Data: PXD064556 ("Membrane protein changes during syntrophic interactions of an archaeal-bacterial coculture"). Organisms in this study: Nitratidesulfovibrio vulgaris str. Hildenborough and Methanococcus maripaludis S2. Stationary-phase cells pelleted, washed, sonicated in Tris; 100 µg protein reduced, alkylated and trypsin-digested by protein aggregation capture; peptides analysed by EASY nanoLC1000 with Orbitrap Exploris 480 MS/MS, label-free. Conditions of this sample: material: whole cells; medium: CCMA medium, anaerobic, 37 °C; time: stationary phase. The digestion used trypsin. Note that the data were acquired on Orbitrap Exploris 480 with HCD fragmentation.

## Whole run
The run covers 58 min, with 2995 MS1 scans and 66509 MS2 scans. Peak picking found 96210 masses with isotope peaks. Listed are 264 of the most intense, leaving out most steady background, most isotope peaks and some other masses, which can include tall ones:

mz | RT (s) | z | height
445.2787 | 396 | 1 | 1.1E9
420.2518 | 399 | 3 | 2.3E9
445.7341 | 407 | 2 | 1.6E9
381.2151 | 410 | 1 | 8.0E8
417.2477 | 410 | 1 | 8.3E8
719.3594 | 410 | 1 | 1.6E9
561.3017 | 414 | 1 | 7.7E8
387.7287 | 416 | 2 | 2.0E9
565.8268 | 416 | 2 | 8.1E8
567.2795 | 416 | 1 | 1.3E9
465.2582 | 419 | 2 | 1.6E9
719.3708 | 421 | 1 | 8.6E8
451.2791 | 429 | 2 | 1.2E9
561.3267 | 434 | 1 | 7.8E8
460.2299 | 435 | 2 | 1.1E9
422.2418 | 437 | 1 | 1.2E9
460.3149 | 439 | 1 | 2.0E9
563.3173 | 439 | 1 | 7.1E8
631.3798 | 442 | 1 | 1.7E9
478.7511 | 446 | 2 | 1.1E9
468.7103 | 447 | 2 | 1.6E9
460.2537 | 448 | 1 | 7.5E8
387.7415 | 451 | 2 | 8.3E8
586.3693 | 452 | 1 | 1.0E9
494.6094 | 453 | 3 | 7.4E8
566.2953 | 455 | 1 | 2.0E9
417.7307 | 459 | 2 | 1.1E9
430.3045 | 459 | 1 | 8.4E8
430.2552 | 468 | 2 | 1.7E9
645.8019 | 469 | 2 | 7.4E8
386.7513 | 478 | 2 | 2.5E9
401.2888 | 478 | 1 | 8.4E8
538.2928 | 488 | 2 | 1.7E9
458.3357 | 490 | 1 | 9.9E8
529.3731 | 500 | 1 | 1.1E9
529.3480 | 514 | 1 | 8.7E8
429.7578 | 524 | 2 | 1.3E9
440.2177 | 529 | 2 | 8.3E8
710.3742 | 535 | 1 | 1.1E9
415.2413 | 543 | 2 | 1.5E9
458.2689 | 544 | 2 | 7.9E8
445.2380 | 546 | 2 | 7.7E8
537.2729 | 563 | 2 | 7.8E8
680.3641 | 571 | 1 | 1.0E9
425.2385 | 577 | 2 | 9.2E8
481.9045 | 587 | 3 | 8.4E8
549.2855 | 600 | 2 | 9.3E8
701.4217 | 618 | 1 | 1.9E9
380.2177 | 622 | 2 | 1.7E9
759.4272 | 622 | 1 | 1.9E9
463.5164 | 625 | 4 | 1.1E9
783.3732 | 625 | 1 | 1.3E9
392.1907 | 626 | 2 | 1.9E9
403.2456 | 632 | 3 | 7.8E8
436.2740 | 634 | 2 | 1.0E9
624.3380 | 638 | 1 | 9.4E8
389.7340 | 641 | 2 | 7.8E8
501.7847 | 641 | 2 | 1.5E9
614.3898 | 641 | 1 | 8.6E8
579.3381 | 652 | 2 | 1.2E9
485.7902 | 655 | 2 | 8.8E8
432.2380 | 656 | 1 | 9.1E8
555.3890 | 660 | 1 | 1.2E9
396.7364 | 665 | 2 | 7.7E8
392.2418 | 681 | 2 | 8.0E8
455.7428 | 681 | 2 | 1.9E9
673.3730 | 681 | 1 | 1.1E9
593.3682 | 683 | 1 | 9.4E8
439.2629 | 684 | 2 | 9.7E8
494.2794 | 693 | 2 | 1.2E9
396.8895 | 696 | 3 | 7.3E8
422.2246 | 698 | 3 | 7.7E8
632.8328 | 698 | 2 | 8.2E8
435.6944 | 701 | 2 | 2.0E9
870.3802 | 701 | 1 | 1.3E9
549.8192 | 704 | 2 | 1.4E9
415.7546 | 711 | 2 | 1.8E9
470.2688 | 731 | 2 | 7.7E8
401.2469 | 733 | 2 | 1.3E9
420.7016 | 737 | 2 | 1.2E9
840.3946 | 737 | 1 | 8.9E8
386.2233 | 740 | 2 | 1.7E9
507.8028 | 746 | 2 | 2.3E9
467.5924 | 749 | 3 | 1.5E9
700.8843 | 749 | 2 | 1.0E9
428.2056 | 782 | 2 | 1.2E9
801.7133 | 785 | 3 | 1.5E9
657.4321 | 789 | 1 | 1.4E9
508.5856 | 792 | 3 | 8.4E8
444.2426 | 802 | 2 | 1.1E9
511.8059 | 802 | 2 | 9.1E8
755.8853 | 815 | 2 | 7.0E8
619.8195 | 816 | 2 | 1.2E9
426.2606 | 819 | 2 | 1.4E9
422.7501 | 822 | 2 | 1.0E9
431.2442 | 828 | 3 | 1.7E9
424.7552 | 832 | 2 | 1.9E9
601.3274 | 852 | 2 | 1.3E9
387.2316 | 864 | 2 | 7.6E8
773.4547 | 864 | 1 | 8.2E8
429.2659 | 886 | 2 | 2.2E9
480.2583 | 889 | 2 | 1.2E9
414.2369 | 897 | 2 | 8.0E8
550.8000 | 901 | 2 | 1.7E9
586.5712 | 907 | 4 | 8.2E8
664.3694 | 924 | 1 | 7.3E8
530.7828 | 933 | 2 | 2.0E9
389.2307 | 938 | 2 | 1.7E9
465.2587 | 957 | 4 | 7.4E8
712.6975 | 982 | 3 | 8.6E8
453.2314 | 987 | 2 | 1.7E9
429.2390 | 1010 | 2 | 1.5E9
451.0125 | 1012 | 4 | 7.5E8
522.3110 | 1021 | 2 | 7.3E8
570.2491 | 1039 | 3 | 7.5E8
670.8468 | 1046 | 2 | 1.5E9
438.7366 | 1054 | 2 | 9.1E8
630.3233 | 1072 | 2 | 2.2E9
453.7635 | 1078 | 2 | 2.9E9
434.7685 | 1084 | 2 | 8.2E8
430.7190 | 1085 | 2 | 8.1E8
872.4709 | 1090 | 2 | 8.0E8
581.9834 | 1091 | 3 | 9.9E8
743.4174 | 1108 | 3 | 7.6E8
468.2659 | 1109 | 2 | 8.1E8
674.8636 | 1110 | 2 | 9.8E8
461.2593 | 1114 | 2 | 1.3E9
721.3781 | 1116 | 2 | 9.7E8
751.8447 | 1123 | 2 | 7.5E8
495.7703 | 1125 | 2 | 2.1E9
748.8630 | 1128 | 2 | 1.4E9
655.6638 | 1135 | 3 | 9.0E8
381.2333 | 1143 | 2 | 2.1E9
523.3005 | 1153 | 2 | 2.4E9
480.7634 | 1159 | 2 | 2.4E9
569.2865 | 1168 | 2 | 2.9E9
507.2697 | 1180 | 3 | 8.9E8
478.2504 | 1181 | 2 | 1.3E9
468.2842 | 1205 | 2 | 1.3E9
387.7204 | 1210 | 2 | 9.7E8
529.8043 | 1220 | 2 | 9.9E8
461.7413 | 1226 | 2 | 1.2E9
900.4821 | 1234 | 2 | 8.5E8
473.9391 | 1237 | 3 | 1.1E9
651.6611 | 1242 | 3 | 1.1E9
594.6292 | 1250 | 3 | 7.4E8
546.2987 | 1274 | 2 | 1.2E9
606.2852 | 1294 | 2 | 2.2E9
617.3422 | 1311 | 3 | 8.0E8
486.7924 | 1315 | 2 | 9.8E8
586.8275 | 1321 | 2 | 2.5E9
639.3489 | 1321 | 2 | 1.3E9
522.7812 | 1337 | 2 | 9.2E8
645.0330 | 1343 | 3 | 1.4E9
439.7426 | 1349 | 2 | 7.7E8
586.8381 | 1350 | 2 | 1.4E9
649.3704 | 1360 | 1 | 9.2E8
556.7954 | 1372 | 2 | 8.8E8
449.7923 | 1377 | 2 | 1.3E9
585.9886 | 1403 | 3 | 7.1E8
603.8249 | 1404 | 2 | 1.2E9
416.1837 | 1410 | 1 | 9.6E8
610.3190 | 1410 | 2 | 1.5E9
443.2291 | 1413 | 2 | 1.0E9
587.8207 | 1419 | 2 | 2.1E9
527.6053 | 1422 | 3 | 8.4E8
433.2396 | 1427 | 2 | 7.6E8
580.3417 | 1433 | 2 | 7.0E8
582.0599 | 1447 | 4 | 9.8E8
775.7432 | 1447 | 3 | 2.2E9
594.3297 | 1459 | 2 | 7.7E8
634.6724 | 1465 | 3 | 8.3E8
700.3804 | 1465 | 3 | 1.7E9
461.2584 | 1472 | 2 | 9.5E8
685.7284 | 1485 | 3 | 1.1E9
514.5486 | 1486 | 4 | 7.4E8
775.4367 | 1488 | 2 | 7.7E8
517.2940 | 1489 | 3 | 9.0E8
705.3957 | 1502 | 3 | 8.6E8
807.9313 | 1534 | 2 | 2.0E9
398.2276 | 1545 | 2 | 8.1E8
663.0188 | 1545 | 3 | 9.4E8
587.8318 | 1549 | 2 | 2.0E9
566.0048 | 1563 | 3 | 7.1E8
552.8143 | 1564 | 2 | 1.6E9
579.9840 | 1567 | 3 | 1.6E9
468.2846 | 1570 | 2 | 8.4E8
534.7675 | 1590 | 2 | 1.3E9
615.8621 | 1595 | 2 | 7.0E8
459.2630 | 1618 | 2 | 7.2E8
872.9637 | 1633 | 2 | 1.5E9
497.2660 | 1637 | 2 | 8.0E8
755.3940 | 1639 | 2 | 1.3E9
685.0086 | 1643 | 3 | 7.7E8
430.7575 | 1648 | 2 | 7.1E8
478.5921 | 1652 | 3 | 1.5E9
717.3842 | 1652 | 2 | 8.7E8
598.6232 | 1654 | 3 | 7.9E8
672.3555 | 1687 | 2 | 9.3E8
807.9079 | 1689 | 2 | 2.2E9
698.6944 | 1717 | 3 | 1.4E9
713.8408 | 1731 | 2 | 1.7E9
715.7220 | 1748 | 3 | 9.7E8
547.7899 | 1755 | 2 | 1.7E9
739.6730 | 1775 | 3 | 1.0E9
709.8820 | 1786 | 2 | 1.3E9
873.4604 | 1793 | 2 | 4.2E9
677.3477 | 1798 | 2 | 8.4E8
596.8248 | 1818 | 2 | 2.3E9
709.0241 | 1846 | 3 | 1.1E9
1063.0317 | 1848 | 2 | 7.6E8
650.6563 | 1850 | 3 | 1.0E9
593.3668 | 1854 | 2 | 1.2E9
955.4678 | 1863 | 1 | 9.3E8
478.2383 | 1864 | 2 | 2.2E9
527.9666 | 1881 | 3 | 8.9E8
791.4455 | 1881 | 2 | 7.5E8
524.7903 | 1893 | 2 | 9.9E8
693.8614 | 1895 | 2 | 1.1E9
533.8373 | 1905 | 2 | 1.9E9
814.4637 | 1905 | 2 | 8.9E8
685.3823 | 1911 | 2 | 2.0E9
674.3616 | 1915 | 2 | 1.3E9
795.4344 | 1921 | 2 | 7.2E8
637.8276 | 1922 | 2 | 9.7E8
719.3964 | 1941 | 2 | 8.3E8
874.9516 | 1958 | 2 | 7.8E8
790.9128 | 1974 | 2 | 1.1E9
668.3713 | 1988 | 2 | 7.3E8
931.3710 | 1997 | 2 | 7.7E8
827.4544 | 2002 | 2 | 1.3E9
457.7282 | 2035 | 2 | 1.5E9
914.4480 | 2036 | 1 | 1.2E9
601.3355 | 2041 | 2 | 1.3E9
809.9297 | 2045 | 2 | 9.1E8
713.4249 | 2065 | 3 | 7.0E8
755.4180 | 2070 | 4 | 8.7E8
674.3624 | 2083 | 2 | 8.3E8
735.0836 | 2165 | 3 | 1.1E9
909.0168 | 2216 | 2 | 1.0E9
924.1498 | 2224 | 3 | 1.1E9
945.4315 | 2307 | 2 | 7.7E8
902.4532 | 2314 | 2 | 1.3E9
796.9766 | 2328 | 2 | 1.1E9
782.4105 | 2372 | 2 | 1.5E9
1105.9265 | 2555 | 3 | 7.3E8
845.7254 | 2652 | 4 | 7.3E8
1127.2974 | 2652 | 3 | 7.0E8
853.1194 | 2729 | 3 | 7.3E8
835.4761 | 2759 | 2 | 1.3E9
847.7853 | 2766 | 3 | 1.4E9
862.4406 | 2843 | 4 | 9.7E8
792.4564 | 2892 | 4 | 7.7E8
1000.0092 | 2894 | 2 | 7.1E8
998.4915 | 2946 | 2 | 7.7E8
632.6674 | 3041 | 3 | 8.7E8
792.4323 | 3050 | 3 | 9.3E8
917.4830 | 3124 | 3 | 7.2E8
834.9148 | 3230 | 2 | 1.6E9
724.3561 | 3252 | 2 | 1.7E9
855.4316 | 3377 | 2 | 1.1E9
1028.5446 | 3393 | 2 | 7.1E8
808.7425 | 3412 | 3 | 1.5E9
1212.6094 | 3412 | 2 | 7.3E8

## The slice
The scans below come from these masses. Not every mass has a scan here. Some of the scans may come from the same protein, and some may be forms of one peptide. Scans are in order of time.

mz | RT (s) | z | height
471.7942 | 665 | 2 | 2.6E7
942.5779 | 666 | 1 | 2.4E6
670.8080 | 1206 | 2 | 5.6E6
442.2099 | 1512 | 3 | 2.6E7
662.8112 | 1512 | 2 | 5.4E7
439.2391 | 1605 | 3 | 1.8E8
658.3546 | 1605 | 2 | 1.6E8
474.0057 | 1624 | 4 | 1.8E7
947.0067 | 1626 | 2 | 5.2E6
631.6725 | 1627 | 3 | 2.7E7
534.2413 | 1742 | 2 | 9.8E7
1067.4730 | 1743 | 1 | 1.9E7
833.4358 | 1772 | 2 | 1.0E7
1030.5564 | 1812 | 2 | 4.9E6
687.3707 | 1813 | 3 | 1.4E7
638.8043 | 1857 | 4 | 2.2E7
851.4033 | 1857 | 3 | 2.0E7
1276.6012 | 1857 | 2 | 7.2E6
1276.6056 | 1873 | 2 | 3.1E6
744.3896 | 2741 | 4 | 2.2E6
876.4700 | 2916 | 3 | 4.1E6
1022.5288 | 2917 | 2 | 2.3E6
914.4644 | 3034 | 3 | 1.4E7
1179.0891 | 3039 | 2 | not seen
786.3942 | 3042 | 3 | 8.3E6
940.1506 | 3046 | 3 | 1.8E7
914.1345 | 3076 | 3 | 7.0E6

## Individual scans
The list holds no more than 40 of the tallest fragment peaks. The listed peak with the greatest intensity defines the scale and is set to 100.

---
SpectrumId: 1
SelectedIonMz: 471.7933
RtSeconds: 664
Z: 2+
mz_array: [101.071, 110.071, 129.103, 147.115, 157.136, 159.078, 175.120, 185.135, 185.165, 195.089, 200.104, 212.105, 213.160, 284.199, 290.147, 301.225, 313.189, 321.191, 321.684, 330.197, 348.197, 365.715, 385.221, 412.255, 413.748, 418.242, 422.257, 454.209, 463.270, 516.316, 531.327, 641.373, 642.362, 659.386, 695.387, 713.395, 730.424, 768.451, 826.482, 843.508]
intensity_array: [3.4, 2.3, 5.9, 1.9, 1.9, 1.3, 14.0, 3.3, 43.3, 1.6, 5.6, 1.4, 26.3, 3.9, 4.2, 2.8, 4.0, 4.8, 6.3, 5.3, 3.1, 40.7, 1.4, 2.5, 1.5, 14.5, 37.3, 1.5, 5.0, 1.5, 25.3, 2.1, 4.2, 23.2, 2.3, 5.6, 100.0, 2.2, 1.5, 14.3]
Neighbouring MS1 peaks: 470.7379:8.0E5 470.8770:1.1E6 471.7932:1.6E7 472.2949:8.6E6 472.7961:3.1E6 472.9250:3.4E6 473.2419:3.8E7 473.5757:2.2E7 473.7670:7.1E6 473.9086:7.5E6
Possible sequences:
1. VLAQLKDR, very high, 99%
Source protein: Fructose-1,6-bisphosphate aldolase/phosphatase (fbp, Q6M0F4, Methanococcus maripaludis)
Ion assignments: 101.071 is imm. Q | 175.120 is y1 | 185.165 is a2 | 200.104 is internal-AQ | 213.160 is b2 | 284.199 is b3 | 290.147 is y2 | 313.189 is internal-LAQ | 321.191 is y5-H2O^2 | 321.684 is y5-NH3^2 | 330.197 is y5^2 | 365.715 is y6^2 | 412.255 is b4 | 413.748 is y7-NH3^2 | 418.242 is y3 | 422.257 is y7^2 | 531.327 is y4 | 641.373 is y5-H2O | 642.362 is y5-NH3 | 659.386 is y5 | 713.395 is y6-NH3 | 730.424 is y6 | 826.482 is y7-NH3 | 843.508 is y7

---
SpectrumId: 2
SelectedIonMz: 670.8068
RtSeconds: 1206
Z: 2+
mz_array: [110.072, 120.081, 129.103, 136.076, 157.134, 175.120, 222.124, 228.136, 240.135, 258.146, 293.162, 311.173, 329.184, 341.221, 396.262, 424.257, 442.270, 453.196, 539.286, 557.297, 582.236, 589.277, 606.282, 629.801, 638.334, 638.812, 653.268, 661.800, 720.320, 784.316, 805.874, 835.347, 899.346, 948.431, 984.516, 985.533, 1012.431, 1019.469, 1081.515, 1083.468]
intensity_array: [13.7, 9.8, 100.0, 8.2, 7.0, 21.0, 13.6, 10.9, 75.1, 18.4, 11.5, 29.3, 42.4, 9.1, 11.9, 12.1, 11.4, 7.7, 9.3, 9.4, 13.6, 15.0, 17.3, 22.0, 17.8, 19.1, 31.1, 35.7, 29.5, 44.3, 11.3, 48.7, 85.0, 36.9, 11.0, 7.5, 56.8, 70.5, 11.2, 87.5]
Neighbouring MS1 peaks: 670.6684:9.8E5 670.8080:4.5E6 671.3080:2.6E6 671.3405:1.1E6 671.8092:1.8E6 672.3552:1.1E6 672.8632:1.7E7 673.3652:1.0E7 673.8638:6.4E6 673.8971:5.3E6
Possible sequences:
1. EKALDMAEMM[Oxidation]R, low, 60%
2. EKALDMAEM[Oxidation]MR, low, 40%
The doubt is over which residue is modified.
Source protein: Fructose-1,6-bisphosphate aldolase/phosphatase (fbp, Q6M0F4, Methanococcus maripaludis)
Ion assignments (first sequence): 175.120 is y1 | 240.135 is b2-H2O | 258.146 is b2 | 311.173 is b3-H2O | 329.184 is b3 | 424.257 is b4-H2O | 442.270 is b4 | 453.196 is y3 | 539.286 is b5-H2O | 557.297 is b5 | 582.236 is y4 | 589.277 is y5-CH4SO | 606.282 is y10^2 | 653.268 is y5 | 661.800 is precursor-H2O^2 | 720.320 is y6-CH4SO | 784.316 is y6 | 835.347 is y7-CH4SO | 899.346 is y7 | 948.431 is y8-CH4SO | 1012.431 is y8 | 1019.469 is b9 | 1083.468 is y9

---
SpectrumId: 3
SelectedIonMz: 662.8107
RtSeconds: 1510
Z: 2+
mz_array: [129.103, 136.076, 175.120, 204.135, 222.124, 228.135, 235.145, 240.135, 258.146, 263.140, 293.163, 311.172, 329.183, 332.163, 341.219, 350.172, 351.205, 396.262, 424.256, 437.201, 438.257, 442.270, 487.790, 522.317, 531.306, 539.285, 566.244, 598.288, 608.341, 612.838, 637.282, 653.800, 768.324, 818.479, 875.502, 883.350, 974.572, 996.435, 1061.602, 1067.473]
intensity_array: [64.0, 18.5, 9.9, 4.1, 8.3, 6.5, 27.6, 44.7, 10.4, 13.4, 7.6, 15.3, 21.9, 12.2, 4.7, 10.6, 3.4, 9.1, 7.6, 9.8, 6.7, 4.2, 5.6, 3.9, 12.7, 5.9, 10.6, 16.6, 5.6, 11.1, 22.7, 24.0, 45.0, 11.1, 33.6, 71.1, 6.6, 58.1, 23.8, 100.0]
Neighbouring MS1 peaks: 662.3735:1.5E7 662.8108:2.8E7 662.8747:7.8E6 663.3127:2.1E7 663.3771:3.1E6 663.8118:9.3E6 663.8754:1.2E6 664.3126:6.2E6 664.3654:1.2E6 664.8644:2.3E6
Possible sequences:
1. EKALDMAEMMR, very high, 99%
Source protein: Fructose-1,6-bisphosphate aldolase/phosphatase (fbp, Q6M0F4, Methanococcus maripaludis)
Ion assignments: 175.120 is y1 | 240.135 is b2-H2O | 258.146 is b2 | 311.172 is b3-H2O | 329.183 is b3 | 424.256 is b4-H2O | 437.201 is y3 | 442.270 is b4 | 539.285 is b5-H2O | 566.244 is y4 | 598.288 is y10^2 | 637.282 is y5 | 653.800 is precursor-H2O^2 | 768.324 is y6 | 883.350 is y7 | 996.435 is y8 | 1067.473 is y9
Apparently also in the isolation window: VYSVGPLKEFGK (2+), giving 204.135 is y2 | 263.140 is b2 | 350.172 is b3 | 351.205 is y3 | 608.341 is y5 | 818.479 is y7 | 875.502 is y8 | 974.572 is y9 | 1061.602 is y10

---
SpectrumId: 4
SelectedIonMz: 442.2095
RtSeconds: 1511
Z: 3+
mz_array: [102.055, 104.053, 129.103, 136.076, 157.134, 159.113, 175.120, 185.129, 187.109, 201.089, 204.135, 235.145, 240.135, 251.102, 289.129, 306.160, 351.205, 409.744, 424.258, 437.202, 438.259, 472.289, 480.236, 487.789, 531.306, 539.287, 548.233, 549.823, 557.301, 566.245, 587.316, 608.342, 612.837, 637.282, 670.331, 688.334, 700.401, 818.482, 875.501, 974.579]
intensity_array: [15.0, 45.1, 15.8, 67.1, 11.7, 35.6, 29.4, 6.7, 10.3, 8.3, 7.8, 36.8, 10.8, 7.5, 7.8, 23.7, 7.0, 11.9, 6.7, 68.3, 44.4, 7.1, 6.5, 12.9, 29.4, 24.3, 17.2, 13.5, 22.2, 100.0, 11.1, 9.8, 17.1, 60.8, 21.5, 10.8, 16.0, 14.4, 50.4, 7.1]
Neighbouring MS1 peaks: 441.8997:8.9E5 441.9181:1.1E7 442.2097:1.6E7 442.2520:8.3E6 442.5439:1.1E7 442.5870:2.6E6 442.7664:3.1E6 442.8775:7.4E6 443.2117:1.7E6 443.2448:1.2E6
Same neutral mass as scan 3, in a different charge state and at about the same time. Shared peaks include scan 3's y1, y3, y4 and y5.
Possible sequences:
1. EKALDMAEMMR, very high, 99%
Source protein: Fructose-1,6-bisphosphate aldolase/phosphatase (fbp, Q6M0F4, Methanococcus maripaludis)
Ion assignments: 102.055 is a1 | 104.053 is imm. M | 157.134 is internal-AL-CO | 175.120 is y1 | 185.129 is internal-AL | 201.089 is internal-AE | 240.135 is b2-H2O | 306.160 is y2 | 424.258 is b4-H2O | 437.202 is y3 | 539.287 is b5-H2O | 548.233 is y4-H2O | 557.301 is b5 | 566.245 is y4 | 637.282 is y5 | 670.331 is b6-H2O | 688.334 is b6
Apparently also in the isolation window: VYSVGPLKEFGK (3+), giving 204.135 is y2 | 351.205 is y3 | 608.342 is y5 | 818.482 is y7 | 875.501 is y8

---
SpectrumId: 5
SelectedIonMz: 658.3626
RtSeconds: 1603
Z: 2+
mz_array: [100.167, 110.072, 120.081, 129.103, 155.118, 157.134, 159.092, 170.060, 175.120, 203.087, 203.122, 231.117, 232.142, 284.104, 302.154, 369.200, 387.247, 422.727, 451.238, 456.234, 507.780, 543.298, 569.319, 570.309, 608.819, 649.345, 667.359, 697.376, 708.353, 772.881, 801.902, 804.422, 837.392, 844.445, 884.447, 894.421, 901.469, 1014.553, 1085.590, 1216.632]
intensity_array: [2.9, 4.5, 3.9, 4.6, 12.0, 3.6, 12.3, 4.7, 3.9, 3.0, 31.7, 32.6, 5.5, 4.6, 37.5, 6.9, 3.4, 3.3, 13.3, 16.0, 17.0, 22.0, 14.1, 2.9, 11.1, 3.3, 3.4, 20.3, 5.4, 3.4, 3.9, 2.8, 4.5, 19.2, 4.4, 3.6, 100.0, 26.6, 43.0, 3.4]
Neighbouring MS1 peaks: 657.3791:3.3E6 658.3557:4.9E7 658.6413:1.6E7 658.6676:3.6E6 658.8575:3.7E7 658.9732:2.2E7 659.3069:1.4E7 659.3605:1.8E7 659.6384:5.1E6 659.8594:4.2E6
Possible sequences:
1. VMALGFQLSHGR, high, 90%
Source protein: Fructose-1,6-bisphosphate aldolase/phosphatase (fbp, Q6M0F4, Methanococcus maripaludis)
Ion assignments: 110.072 is imm. H | 120.081 is imm. F | 175.120 is y1 | 203.087 is internal-MA | 203.122 is a2 | 231.117 is b2 | 232.142 is y2 | 302.154 is b3 | 369.200 is y3 | 422.727 is y7^2 | 451.238 is y8^2 | 456.234 is y4 | 507.780 is y9^2 | 543.298 is y10^2 | 569.319 is y5 | 608.819 is y11^2 | 649.345 is precursor-H2O^2 | 697.376 is y6 | 844.445 is y7 | 884.447 is y8-NH3 | 901.469 is y8 | 1014.553 is y9 | 1085.590 is y10 | 1216.632 is y11

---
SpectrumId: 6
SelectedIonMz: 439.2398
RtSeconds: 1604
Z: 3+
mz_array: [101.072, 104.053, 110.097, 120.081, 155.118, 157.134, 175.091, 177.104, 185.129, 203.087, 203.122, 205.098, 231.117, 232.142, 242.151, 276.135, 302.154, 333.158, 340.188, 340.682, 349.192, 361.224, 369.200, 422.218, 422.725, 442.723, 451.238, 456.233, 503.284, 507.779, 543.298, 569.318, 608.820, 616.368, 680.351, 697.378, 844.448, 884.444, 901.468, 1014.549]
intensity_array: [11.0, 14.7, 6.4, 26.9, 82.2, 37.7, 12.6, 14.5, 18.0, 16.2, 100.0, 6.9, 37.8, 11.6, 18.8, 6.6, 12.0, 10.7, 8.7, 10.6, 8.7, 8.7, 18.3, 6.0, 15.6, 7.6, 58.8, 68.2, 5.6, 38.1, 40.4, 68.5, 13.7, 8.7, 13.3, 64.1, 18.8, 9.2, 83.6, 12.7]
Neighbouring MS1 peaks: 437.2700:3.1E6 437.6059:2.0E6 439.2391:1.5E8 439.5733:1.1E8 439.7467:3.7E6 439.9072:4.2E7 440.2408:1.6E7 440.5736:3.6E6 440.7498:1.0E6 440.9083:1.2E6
Same neutral mass as scan 5, in a different charge state and at about the same time. Shared peaks include scan 5's y7, y7^2, y8, y8^2, y9, y9^2, y10^2 and y11^2.
Possible sequences:
1. VMALGFQLSHGR, very high, 99%
Source protein: Fructose-1,6-bisphosphate aldolase/phosphatase (fbp, Q6M0F4, Methanococcus maripaludis)
Ion assignments: 101.072 is imm. Q | 104.053 is imm. M | 120.081 is imm. F | 157.134 is internal-AL-CO | 175.091 is internal-MA-CO | 177.104 is internal-GF-CO | 185.129 is internal-AL | 203.087 is internal-MA | 203.122 is a2 | 205.098 is internal-GF | 231.117 is b2 | 232.142 is y2 | 242.151 is internal-QL | 276.135 is internal-FQ | 302.154 is b3 | 333.158 is internal-GFQ | 340.188 is y6-H2O^2 | 340.682 is y6-NH3^2 | 349.192 is y6^2 | 369.200 is y3 | 422.725 is y7^2 | 442.723 is y8-NH3^2 | 451.238 is y8^2 | 456.233 is y4 | 507.779 is y9^2 | 543.298 is y10^2 | 569.318 is y5 | 608.820 is y11^2 | 680.351 is y6-NH3 | 697.378 is y6 | 844.448 is y7 | 884.444 is y8-NH3 | 901.468 is y8 | 1014.549 is y9

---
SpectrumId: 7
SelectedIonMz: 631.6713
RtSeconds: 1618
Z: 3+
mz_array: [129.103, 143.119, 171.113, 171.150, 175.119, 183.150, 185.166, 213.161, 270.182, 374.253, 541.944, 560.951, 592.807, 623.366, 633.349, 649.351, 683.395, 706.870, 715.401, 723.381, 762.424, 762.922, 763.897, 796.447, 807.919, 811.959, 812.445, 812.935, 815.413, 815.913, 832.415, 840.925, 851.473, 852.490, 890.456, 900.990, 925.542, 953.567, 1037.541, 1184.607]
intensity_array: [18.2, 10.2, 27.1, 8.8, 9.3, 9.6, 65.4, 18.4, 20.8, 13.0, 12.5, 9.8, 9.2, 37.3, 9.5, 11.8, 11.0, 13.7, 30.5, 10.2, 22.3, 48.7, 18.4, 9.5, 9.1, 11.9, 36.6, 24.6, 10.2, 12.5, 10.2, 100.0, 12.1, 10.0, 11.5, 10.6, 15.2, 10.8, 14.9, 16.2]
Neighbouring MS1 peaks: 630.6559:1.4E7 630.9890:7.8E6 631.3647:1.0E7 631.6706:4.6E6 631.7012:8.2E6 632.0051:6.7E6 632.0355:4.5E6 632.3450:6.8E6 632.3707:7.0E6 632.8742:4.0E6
Possible sequences:
1. LVGPNDLFADKSFDKAR, very high, 99%
Source protein: Fructose-1,6-bisphosphate aldolase/phosphatase (fbp, Q6M0F4, Methanococcus maripaludis)
Ion assignments: 175.119 is y1 | 185.166 is a2 | 213.161 is b2 | 270.182 is b3 | 374.253 is y3 | 541.944 is y14^3 | 560.951 is y15^3 | 592.807 is y10^2 | 649.351 is y11^2 | 706.870 is y12^2 | 723.381 is y6 | 815.413 is b15-H2O^2 | 815.913 is b15-NH3^2 | 832.415 is y15-NH3^2 | 840.925 is y15^2 | 851.473 is y7 | 890.456 is y16^2 | 1037.541 is y9 | 1184.607 is y10

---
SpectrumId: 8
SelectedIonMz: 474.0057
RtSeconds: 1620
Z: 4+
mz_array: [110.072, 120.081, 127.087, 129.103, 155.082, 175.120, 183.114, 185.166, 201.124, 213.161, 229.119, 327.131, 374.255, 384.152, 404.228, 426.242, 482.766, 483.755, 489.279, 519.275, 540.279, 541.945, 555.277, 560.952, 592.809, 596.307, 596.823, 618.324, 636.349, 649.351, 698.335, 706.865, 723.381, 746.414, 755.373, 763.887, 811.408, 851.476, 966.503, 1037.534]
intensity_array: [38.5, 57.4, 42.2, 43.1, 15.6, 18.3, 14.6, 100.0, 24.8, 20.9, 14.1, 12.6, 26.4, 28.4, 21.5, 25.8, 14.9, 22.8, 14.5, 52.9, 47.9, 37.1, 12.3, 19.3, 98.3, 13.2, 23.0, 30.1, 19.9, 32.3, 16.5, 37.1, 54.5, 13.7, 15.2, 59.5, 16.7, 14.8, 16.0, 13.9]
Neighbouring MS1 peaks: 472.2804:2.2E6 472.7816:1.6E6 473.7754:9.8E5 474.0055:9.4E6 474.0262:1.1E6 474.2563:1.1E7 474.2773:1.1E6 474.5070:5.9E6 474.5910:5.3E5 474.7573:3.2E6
The same neutral mass as scan 7, in a different charge state and at about the same time. Recurring here: that scan's y6, y7, y9, y10^2, y11^2, y12^2, y14^3 and y15^3.
Possible sequences:
1. LVGPNDLFADKSFDKAR, very high, 99%
Source protein: Fructose-1,6-bisphosphate aldolase/phosphatase (fbp, Q6M0F4, Methanococcus maripaludis)
Ion assignments: 120.081 is imm. F | 127.087 is internal-GP-CO | 155.082 is internal-GP | 175.120 is y1 | 185.166 is a2 | 201.124 is internal-DL-CO | 213.161 is b2 | 229.119 is internal-DL | 327.131 is internal-PND | 374.255 is y3 | 384.152 is internal-GPND | 426.242 is y7^2 | 483.755 is y8^2 | 489.279 is y4 | 519.275 is y9^2 | 541.945 is y14^3 | 560.952 is y15^3 | 592.809 is y10^2 | 596.307 is b6 | 636.349 is y5 | 649.351 is y11^2 | 706.865 is y12^2 | 723.381 is y6 | 755.373 is y13-NH3^2 | 763.887 is y13^2 | 851.476 is y7 | 966.503 is y8 | 1037.534 is y9

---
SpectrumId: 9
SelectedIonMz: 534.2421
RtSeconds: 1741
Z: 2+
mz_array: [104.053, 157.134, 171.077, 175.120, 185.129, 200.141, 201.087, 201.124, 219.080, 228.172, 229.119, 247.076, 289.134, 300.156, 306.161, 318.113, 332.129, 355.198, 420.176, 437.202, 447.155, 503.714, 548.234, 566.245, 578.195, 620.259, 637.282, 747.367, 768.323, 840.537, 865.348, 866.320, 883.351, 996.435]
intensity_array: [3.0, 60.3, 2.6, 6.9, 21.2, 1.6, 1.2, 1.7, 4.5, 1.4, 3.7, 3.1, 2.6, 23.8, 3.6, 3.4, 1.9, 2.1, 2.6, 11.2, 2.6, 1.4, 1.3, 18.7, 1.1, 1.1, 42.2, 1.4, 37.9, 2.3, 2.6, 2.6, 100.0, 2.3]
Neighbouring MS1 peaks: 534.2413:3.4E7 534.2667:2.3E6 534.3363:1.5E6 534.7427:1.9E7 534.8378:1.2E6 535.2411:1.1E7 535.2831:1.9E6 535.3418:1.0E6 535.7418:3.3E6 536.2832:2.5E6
Compared with scan 4, the neutral mass is about 257.14 Da lighter. Recurring here: scan 4's y1, y2, y3, y4 and y5. Shifted by that mass: that scan's b5 to 300.156 (b3 here).
Possible sequences:
1. ALDMAEMMR, very high, 99%
Source protein: Fructose-1,6-bisphosphate aldolase/phosphatase (fbp, Q6M0F4, Methanococcus maripaludis)
Ion assignments: 104.053 is imm. M | 157.134 is a2 | 175.120 is y1 | 185.129 is b2 | 201.087 is internal-AE | 201.124 is internal-LD-CO | 219.080 is internal-DM-CO | 229.119 is internal-LD | 247.076 is internal-DM | 289.134 is y2-NH3 | 300.156 is b3 | 306.161 is y2 | 318.113 is internal-DMA | 332.129 is internal-MAE | 420.176 is y3-NH3 | 437.202 is y3 | 447.155 is internal-DMAE | 548.234 is y4-H2O | 566.245 is y4 | 620.259 is y5-NH3 | 637.282 is y5 | 768.323 is y6 | 865.348 is y7-H2O | 866.320 is y7-NH3 | 883.351 is y7 | 996.435 is y8

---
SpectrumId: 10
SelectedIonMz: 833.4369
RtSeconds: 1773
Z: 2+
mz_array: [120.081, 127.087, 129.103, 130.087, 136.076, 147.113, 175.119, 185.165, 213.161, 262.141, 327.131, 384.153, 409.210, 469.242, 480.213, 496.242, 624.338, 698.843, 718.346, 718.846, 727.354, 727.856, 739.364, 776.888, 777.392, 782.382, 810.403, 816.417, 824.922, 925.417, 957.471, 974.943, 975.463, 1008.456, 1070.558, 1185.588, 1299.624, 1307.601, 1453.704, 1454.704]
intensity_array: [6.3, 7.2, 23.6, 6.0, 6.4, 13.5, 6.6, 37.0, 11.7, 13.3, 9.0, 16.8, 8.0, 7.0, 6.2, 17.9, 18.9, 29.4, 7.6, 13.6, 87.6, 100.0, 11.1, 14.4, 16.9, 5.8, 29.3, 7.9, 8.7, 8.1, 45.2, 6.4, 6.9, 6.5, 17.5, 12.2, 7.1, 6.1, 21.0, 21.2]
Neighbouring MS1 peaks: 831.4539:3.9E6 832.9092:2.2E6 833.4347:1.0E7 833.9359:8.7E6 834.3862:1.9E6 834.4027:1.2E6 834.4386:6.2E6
Relative to scan 7, this peptide measures about 227.13 Da lighter. Recurring here: that scan's b2. Moved by the same mass, divided by the ion's charge: scan 7's y6 to 496.242 (y4 here), y7 to 624.338 (y5 here), y9 to 810.403 (y7 here), y10 to 957.471 (y8 here), y15^2 to 727.354 (y13^2 here).
Possible sequences:
1. LVGPNDLFADKSFDK, very high, 99%
Source protein: Fructose-1,6-bisphosphate aldolase/phosphatase (fbp, Q6M0F4, Methanococcus maripaludis)
Ion assignments: 120.081 is imm. F | 129.103 is y1-H2O | 130.087 is y1-NH3 | 147.113 is y1 | 185.165 is a2 | 213.161 is b2 | 262.141 is y2 | 327.131 is internal-PND | 384.153 is internal-GPND | 409.210 is y3 | 496.242 is y4 | 624.338 is y5 | 698.843 is y12^2 | 718.346 is y13-H2O^2 | 718.846 is y13-NH3^2 | 727.354 is y13^2 | 727.856 is y13^2 13C | 739.364 is y6 | 776.888 is y14^2 | 777.392 is y14^2 13C | 810.403 is y7 | 824.922 is precursor-NH3^2 | 957.471 is y8 | 1070.558 is y9 | 1185.588 is y10 | 1299.624 is y11 | 1453.704 is y13 | 1454.704 is y13 13C

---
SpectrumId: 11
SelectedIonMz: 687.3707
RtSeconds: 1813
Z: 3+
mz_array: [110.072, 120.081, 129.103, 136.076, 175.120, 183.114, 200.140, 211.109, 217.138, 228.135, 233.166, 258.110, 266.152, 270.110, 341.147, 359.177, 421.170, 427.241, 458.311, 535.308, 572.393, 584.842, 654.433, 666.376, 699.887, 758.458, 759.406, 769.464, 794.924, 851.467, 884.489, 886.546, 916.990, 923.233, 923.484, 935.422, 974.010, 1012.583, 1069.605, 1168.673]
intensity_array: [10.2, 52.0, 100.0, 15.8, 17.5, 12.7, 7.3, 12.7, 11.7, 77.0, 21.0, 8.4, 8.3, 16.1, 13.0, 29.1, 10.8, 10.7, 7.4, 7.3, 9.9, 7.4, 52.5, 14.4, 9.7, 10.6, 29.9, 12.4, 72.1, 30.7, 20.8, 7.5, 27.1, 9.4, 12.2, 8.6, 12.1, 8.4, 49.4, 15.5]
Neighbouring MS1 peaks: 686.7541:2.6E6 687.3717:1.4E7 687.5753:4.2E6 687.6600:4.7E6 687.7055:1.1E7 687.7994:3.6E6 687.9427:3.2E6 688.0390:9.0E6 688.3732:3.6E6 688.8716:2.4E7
Possible sequences:
1. LNMIAGEYVGKDDPVAIVR, very high, 99%
Source protein: Fructose-1,6-bisphosphate aldolase/phosphatase (fbp, Q6M0F4, Methanococcus maripaludis)
Ion assignments: 136.076 is imm. Y | 175.120 is y1 | 200.140 is a2 | 211.109 is b2-NH3 | 228.135 is b2 | 258.110 is internal-AGE | 359.177 is b3 | 458.311 is y4 | 535.308 is y10^2 | 584.842 is y11^2 | 654.433 is y6 | 666.376 is y12^2 | 759.406 is y14^2 | 769.464 is y7 | 794.924 is y15^2 | 851.467 is y16^2 | 884.489 is y8 | 916.990 is y17^2 | 974.010 is y18^2 | 1012.583 is y9 | 1069.605 is y10 | 1168.673 is y11

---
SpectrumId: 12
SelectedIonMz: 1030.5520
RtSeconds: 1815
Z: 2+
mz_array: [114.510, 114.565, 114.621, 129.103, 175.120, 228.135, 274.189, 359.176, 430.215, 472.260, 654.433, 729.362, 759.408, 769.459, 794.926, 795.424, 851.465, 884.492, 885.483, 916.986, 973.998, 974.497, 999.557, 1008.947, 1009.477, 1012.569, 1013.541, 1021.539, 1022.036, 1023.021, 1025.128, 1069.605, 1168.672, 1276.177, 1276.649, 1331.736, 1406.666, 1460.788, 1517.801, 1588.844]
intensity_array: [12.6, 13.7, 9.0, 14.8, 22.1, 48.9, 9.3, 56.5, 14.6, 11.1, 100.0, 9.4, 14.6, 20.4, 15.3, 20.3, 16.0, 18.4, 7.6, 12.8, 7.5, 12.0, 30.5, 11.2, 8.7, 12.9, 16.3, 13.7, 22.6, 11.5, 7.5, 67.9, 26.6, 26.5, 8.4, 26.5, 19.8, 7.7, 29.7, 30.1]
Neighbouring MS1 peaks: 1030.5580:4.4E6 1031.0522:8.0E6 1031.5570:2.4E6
The same neutral mass as scan 11, in a different charge state and at about the same time. Recurring here: scan 11's y7, y8, y10, y11, y14^2, y15^2, y16^2 and y17^2.
Possible sequences:
1. LNMIAGEYVGKDDPVAIVR, very high, 99%
Source protein: Fructose-1,6-bisphosphate aldolase/phosphatase (fbp, Q6M0F4, Methanococcus maripaludis)
Ion assignments: 175.120 is y1 | 228.135 is b2 | 274.189 is y2 | 359.176 is b3 | 430.215 is internal-NMIA | 472.260 is b4 | 654.433 is y6 | 729.362 is b7 | 759.408 is y14^2 | 769.459 is y7 | 794.926 is y15^2 | 795.424 is y15^2 13C | 851.465 is y16^2 | 884.492 is y8 | 916.986 is y17^2 | 1021.539 is precursor-H2O^2 | 1022.036 is precursor-NH3^2 | 1069.605 is y10 | 1168.672 is y11 | 1331.736 is y12 | 1406.666 is b13 | 1460.788 is y13 | 1517.801 is y14 | 1588.844 is y15

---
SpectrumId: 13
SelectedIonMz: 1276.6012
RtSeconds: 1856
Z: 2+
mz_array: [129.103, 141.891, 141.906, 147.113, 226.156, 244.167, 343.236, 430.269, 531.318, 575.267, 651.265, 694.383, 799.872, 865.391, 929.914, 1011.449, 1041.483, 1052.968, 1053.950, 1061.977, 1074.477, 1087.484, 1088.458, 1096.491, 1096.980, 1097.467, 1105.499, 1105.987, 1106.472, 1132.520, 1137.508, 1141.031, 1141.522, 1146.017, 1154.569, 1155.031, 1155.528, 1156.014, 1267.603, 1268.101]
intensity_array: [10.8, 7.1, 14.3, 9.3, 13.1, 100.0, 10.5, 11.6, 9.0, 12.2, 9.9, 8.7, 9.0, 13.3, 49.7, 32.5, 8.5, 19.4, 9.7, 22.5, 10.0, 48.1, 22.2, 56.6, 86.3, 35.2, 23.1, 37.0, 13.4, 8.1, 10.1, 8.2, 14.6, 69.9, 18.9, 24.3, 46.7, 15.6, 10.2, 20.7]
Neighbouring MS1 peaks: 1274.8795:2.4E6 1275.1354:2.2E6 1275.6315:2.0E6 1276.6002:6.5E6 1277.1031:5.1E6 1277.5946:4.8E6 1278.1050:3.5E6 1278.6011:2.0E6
Possible sequences:
1. SMGPFMPHRLPESMMEYTSVPK, very high, 99%
Source protein: Fructose-1,6-bisphosphate aldolase/phosphatase (fbp, Q6M0F4, Methanococcus maripaludis)
Ion assignments: 129.103 is y1-H2O | 147.113 is y1 | 226.156 is y2-H2O | 244.167 is y2 | 343.236 is y3 | 430.269 is y4 | 531.318 is y5 | 651.265 is b6 | 694.383 is y6 | 799.872 is b14^2 | 865.391 is b15^2 | 929.914 is b16^2 | 1011.449 is b17^2 | 1041.483 is b9 | 1052.968 is b18-H2O^2 | 1061.977 is b18^2 | 1096.491 is b19-H2O^2 | 1096.980 is b19-NH3^2 | 1105.499 is b19^2 | 1146.017 is b20-H2O^2 | 1154.569 is b10 | 1155.031 is b20^2 | 1155.528 is b20^2 13C | 1267.603 is precursor-H2O^2 | 1268.101 is precursor-NH3^2

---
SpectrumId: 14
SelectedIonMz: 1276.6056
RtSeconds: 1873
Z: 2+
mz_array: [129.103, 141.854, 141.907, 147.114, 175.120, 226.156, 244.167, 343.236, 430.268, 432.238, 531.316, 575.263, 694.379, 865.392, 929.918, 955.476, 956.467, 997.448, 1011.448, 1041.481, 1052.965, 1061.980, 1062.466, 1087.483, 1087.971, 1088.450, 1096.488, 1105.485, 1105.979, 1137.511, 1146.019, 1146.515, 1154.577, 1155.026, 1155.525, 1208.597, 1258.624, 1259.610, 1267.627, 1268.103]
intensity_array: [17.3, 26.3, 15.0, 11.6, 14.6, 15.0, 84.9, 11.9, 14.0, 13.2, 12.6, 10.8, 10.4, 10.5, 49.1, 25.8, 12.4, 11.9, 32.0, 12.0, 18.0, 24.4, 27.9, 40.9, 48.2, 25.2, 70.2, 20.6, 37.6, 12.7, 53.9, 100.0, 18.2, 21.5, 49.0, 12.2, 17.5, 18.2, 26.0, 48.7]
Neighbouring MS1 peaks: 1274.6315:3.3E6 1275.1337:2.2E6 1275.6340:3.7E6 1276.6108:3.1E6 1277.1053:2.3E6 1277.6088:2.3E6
The same precursor as scan 13 and at about the same time. Shared peaks include scan 13's b19^2, b20^2, y1, y2, y3, y4, y5 and y6.
Possible sequences:
1. SMGPFMPHRLPESMMEYTSVPK, high, 90%
Source protein: Fructose-1,6-bisphosphate aldolase/phosphatase (fbp, Q6M0F4, Methanococcus maripaludis)
Ion assignments: 129.103 is y1-H2O | 147.114 is y1 | 226.156 is y2-H2O | 244.167 is y2 | 343.236 is y3 | 430.268 is y4 | 531.316 is y5 | 694.379 is y6 | 865.392 is b15^2 | 929.918 is b16^2 | 1011.448 is b17^2 | 1041.481 is b9 | 1052.965 is b18-H2O^2 | 1061.980 is b18^2 | 1096.488 is b19-H2O^2 | 1105.485 is b19^2 | 1105.979 is b19^2 13C | 1146.019 is b20-H2O^2 | 1146.515 is b20-NH3^2 | 1154.577 is b10 | 1155.026 is b20^2 | 1155.525 is b20^2 13C

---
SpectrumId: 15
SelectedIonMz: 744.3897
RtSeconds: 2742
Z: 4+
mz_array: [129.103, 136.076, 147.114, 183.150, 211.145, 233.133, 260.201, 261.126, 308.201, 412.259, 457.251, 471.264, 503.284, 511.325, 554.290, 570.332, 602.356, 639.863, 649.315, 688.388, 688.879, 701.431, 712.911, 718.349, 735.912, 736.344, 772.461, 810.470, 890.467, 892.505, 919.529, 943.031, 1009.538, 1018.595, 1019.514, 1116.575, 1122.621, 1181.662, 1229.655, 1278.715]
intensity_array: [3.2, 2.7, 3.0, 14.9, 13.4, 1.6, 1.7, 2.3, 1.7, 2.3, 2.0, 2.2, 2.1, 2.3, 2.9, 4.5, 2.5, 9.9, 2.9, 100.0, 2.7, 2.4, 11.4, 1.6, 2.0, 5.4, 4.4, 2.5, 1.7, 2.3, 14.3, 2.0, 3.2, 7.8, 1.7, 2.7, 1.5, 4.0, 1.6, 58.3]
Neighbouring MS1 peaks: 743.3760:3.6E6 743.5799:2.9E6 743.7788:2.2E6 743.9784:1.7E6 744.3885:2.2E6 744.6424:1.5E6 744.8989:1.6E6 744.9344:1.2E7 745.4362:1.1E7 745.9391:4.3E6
Possible sequences: none found
Seems to contain ions of: LPPYVFAVVNELK (2+), giving 147.114 is y1 | 211.145 is b2 | 471.264 is b4 | 503.284 is y4 | 570.332 is b5 | 772.461 is y7 | 919.529 is y8 | 1018.595 is y9 | 1181.662 is y10 | 1229.655 is b11 | 1278.715 is y11

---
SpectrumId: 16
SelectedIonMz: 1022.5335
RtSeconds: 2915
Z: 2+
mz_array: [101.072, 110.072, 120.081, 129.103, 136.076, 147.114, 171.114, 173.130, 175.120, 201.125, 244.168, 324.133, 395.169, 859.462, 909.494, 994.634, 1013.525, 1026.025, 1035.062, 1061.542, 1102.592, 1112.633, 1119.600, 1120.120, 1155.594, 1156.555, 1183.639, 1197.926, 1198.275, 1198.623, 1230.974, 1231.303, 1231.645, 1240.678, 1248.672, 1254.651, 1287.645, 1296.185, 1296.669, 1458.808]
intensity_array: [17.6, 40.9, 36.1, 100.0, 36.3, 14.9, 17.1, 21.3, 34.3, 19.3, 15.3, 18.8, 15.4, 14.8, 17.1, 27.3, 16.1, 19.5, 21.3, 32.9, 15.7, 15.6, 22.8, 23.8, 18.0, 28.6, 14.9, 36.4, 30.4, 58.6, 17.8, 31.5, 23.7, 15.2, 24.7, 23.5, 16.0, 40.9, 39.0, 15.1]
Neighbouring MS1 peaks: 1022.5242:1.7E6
Possible sequences: unknown

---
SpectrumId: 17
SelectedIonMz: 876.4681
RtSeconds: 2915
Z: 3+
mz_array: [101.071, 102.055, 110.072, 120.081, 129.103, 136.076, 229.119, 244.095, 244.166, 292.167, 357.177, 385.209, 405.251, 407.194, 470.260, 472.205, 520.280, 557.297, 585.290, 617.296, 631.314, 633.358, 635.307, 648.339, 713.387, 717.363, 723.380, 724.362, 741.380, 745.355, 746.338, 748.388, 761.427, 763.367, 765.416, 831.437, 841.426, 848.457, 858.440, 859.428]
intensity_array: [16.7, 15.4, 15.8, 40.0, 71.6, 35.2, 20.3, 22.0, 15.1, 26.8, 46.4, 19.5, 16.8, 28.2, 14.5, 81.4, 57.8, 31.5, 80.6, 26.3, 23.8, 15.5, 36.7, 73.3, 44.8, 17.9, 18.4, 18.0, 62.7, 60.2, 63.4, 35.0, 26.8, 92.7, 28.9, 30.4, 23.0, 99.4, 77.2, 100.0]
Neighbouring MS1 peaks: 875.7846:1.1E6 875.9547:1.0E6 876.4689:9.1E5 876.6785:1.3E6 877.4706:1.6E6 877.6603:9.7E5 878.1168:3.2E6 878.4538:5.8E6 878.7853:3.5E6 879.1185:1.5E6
Possible sequences: no confident match

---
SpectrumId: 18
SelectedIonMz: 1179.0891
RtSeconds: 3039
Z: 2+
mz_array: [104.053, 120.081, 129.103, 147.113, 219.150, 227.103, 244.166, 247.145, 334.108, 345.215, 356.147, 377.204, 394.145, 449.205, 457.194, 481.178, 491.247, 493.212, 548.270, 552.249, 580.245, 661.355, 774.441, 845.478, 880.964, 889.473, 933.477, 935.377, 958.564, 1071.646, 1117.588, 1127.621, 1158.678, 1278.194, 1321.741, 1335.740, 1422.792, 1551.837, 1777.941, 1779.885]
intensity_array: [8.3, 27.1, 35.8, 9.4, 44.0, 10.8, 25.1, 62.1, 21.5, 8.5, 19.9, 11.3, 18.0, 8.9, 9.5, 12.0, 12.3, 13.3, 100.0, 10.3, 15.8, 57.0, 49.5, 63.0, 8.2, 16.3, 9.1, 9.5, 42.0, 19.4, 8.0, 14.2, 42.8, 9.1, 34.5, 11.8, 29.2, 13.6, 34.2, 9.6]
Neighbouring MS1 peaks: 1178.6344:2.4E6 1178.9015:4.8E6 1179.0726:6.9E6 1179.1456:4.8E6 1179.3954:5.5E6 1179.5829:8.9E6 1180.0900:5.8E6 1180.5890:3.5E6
Possible sequences:
1. VFMDSPEETYSLLALIGNTEK, very high, 99%
Source protein: Fructose-1,6-bisphosphate aldolase/phosphatase (fbp, Q6M0F4, Methanococcus maripaludis)
Ion assignments: 104.053 is imm. M | 120.081 is imm. F | 129.103 is y1-H2O | 147.113 is y1 | 219.150 is a2 | 227.103 is internal-PE | 247.145 is b2 | 334.108 is internal-MDS | 356.147 is internal-PEE | 377.204 is y3 | 394.145 is internal-FMD | 457.194 is internal-PEET | 481.178 is internal-FMDS | 491.247 is y4 | 493.212 is b4 | 548.270 is y5 | 552.249 is a5 | 580.245 is b5 | 661.355 is y6 | 774.441 is y7 | 845.478 is y8 | 880.964 is y16-NH3^2 | 889.473 is y16^2 | 935.377 is b8 | 958.564 is y9 | 1071.646 is y10 | 1158.678 is y11 | 1321.741 is y12 | 1422.792 is y13 | 1551.837 is y14 | 1777.941 is y16

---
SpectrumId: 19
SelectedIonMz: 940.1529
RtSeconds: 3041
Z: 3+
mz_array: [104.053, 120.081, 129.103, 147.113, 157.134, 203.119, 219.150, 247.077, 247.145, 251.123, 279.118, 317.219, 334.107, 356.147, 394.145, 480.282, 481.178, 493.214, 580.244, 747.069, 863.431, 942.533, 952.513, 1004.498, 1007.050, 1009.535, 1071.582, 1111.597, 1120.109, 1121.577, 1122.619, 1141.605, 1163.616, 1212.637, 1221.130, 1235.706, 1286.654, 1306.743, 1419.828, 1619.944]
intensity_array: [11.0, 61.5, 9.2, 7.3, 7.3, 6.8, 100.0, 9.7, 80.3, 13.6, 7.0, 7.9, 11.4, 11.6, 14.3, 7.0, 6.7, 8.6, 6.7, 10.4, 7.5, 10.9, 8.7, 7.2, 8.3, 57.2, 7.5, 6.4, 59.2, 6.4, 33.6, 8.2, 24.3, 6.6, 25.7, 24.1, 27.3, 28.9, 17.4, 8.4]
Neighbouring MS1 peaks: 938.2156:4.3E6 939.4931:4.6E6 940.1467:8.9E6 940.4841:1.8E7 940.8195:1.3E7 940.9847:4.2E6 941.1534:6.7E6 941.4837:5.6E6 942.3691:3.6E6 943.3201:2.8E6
Against scan 18, this peptide measures about 461.27 Da heavier. Shared peaks include scan 18's b2, b4, b5 and y1. Moved by the same mass: scan 18's y4 to 952.513 (y8 here), y5 to 1009.535 (y9 here), y6 to 1122.619 (y10 here), y7 to 1235.706 (y11 here), y8 to 1306.743 (y12 here).
Possible sequences:
1. VFMDSPEETYSLLALIGNTEKYAVK, very high, 99%
Source protein: Fructose-1,6-bisphosphate aldolase/phosphatase (fbp, Q6M0F4, Methanococcus maripaludis)
Ion assignments: 104.053 is imm. M | 120.081 is imm. F | 129.103 is y1-H2O | 147.113 is y1 | 219.150 is a2 | 247.077 is internal-MD | 247.145 is b2 | 251.123 is internal-FM-CO | 279.118 is internal-FM | 317.219 is y3 | 334.107 is internal-MDS | 356.147 is internal-PEE | 394.145 is internal-FMD | 480.282 is y4 | 481.178 is internal-FMDS | 493.214 is b4 | 580.244 is b5 | 942.533 is y17^2 | 952.513 is y8 | 1007.050 is y18^2 | 1009.535 is y9 | 1071.582 is y19^2 | 1111.597 is y20-NH3^2 | 1120.109 is y20^2 | 1122.619 is y10 | 1163.616 is y21^2 | 1221.130 is y22^2 | 1235.706 is y11 | 1286.654 is y23^2 | 1306.743 is y12 | 1419.828 is y13 | 1619.944 is y15

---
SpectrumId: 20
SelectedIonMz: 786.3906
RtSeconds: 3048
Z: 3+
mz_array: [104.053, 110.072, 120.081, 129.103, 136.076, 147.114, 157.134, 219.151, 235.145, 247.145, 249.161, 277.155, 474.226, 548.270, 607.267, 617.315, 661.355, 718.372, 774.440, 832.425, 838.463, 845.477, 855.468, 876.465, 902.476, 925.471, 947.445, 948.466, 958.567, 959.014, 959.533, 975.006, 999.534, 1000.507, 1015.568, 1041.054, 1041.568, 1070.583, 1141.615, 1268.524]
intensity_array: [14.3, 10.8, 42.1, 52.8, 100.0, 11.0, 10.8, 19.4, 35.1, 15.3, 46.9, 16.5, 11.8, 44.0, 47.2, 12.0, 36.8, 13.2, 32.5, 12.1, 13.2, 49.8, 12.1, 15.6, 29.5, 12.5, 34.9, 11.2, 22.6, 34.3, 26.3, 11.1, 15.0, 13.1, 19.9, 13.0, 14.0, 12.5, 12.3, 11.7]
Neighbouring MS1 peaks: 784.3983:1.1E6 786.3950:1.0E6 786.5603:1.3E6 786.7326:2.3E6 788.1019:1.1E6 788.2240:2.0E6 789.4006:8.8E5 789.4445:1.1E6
The same neutral mass as scan 18, in a different charge state and at about the same time. Recurring here: that scan's b2, y1, y5, y6, y7, y8 and y9.
Possible sequences:
1. VFMDSPEETYSLLALIGNTEK, high, 90%
Source protein: Fructose-1,6-bisphosphate aldolase/phosphatase (fbp, Q6M0F4, Methanococcus maripaludis)
Ion assignments: 104.053 is imm. M | 120.081 is imm. F | 129.103 is y1-H2O | 136.076 is imm. Y | 147.114 is y1 | 219.151 is a2 | 247.145 is b2 | 474.226 is y4-NH3 | 548.270 is y5 | 661.355 is y6 | 774.440 is y7 | 832.425 is y15-NH3^2 | 845.477 is y8 | 958.567 is y9 | 1268.524 is b11-H2O

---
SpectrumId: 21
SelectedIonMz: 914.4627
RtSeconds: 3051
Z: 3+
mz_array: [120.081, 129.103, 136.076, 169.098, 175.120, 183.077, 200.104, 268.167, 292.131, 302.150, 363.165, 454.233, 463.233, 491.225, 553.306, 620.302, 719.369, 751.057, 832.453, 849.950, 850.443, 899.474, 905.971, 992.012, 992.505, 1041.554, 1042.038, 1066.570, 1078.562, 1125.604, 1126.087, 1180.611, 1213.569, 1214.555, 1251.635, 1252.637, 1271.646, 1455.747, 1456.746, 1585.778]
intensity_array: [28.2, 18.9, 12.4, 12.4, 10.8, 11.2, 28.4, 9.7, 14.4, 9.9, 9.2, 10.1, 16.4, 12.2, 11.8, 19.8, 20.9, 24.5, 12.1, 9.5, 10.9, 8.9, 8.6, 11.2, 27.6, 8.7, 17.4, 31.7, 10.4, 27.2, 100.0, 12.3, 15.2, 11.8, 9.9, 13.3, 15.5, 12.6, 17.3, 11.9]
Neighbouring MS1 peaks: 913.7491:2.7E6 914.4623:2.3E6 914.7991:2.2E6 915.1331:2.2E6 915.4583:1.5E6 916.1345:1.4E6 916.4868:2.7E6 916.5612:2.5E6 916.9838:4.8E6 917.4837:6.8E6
Possible sequences:
1. AQSGFPAVGEVLEGFAN[Deamidated]PHLVAGWMR, very low, 35%
2. other, moderate, 65%
Source protein: Fructose-1,6-bisphosphate aldolase/phosphatase (fbp, Q6M0F4, Methanococcus maripaludis), if the peptide is right
Ion assignments: 120.081 is imm. F | 169.098 is internal-PA | 175.120 is y1 | 183.077 is b2-NH3 | 200.104 is b2 | 268.167 is internal-PAV | 292.131 is internal-SGF | 302.150 is internal-GFP | 454.233 is internal-PAVGE | 463.233 is a5 | 491.225 is b5 | 553.306 is internal-PAVGEV | 620.302 is y5 | 719.369 is y6 | 832.453 is y7 | 899.474 is y16^2 | 992.505 is y18^2 | 1042.038 is y19^2 | 1066.570 is y9 | 1126.087 is y21^2 | 1252.637 is y11 | 1271.646 is y24^2 | 1456.746 is y13 | 1585.778 is y14

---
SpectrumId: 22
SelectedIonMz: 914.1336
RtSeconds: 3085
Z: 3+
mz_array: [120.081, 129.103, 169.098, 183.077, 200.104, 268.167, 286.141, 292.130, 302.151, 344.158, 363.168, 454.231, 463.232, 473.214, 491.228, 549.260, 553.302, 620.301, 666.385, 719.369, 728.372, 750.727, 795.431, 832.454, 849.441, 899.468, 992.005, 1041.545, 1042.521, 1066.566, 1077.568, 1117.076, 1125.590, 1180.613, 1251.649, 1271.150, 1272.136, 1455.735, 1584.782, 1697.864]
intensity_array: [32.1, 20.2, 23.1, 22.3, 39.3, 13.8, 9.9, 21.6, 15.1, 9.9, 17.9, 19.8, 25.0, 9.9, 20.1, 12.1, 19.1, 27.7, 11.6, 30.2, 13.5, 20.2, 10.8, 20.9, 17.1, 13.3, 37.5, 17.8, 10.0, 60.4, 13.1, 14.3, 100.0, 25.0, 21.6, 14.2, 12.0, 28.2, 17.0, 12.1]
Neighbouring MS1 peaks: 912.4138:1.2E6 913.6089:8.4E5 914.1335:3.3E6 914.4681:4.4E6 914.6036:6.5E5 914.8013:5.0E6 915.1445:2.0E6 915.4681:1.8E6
Possible sequences:
1. AQSGFPAVGEVLEGFANPHLVAGWMR, very high, 99%
Source protein: Fructose-1,6-bisphosphate aldolase/phosphatase (fbp, Q6M0F4, Methanococcus maripaludis)
Ion assignments: 120.081 is imm. F | 169.098 is internal-PA | 183.077 is b2-NH3 | 200.104 is b2 | 268.167 is internal-PAV | 286.141 is internal-VGE | 292.130 is internal-SGF | 302.151 is internal-GFP | 344.158 is b4 | 454.231 is internal-PAVGE | 463.232 is a5 | 473.214 is b5-H2O | 491.228 is b5 | 549.260 is y4 | 553.302 is internal-PAVGEV | 620.301 is y5 | 719.369 is y6 | 728.372 is y13^2 | 832.454 is y7 | 849.441 is y15^2 | 992.005 is y18^2 | 1041.545 is y19^2 | 1066.566 is y9 | 1117.076 is y21-NH3^2 | 1125.590 is y21^2 | 1180.613 is y10 | 1251.649 is y11 | 1271.150 is y24^2 | 1455.735 is y13 | 1584.782 is y14 | 1697.864 is y15

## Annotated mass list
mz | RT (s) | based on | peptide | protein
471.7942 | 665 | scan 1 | VLAQLKDR | fbp
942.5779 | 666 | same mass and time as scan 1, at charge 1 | VLAQLKDR | fbp
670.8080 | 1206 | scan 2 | EKALDMAEMM[Oxidation]R (site uncertain) | fbp
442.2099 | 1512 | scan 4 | EKALDMAEMMR | fbp
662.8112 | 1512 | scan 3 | EKALDMAEMMR | fbp
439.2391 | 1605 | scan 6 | VMALGFQLSHGR | fbp
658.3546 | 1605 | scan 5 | VMALGFQLSHGR | fbp
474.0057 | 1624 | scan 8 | LVGPNDLFADKSFDKAR | fbp
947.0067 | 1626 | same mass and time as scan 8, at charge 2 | LVGPNDLFADKSFDKAR | fbp
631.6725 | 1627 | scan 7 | LVGPNDLFADKSFDKAR | fbp
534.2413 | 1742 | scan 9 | ALDMAEMMR | fbp
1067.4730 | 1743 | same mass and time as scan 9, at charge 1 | ALDMAEMMR | fbp
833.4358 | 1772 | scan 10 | LVGPNDLFADKSFDK | fbp
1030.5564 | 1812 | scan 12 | LNMIAGEYVGKDDPVAIVR | fbp
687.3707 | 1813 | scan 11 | LNMIAGEYVGKDDPVAIVR | fbp
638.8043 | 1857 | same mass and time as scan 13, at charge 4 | SMGPFMPHRLPESMMEYTSVPK | fbp
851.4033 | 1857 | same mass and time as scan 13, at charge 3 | SMGPFMPHRLPESMMEYTSVPK | fbp
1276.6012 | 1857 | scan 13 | SMGPFMPHRLPESMMEYTSVPK | fbp
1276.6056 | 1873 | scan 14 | SMGPFMPHRLPESMMEYTSVPK | fbp
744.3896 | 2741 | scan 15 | unknown | -
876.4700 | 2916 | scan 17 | unknown | -
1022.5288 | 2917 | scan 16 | unknown | -
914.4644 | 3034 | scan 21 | AQSGFPAVGEVLEGFAN[Deamidated]PHLVAGWMR (only a guess) | fbp, if the peptide is right
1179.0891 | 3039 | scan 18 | VFMDSPEETYSLLALIGNTEK | fbp
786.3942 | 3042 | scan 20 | VFMDSPEETYSLLALIGNTEK | fbp
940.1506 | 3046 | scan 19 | VFMDSPEETYSLLALIGNTEKYAVK | fbp
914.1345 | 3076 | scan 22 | AQSGFPAVGEVLEGFANPHLVAGWMR | fbp

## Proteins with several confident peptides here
- Scans 1, 2, 3, 4, 5, 6, 7, 8, 9, 10, 11, 12, 13, 14, 18, 19, 20 and 22: 11 peptides of Fructose-1,6-bisphosphate aldolase/phosphatase (fbp, Q6M0F4, Methanococcus maripaludis). These scans cover residues 179-203, 222-266 and 292-361 of its 383 residues. Scan 21 may belong here too.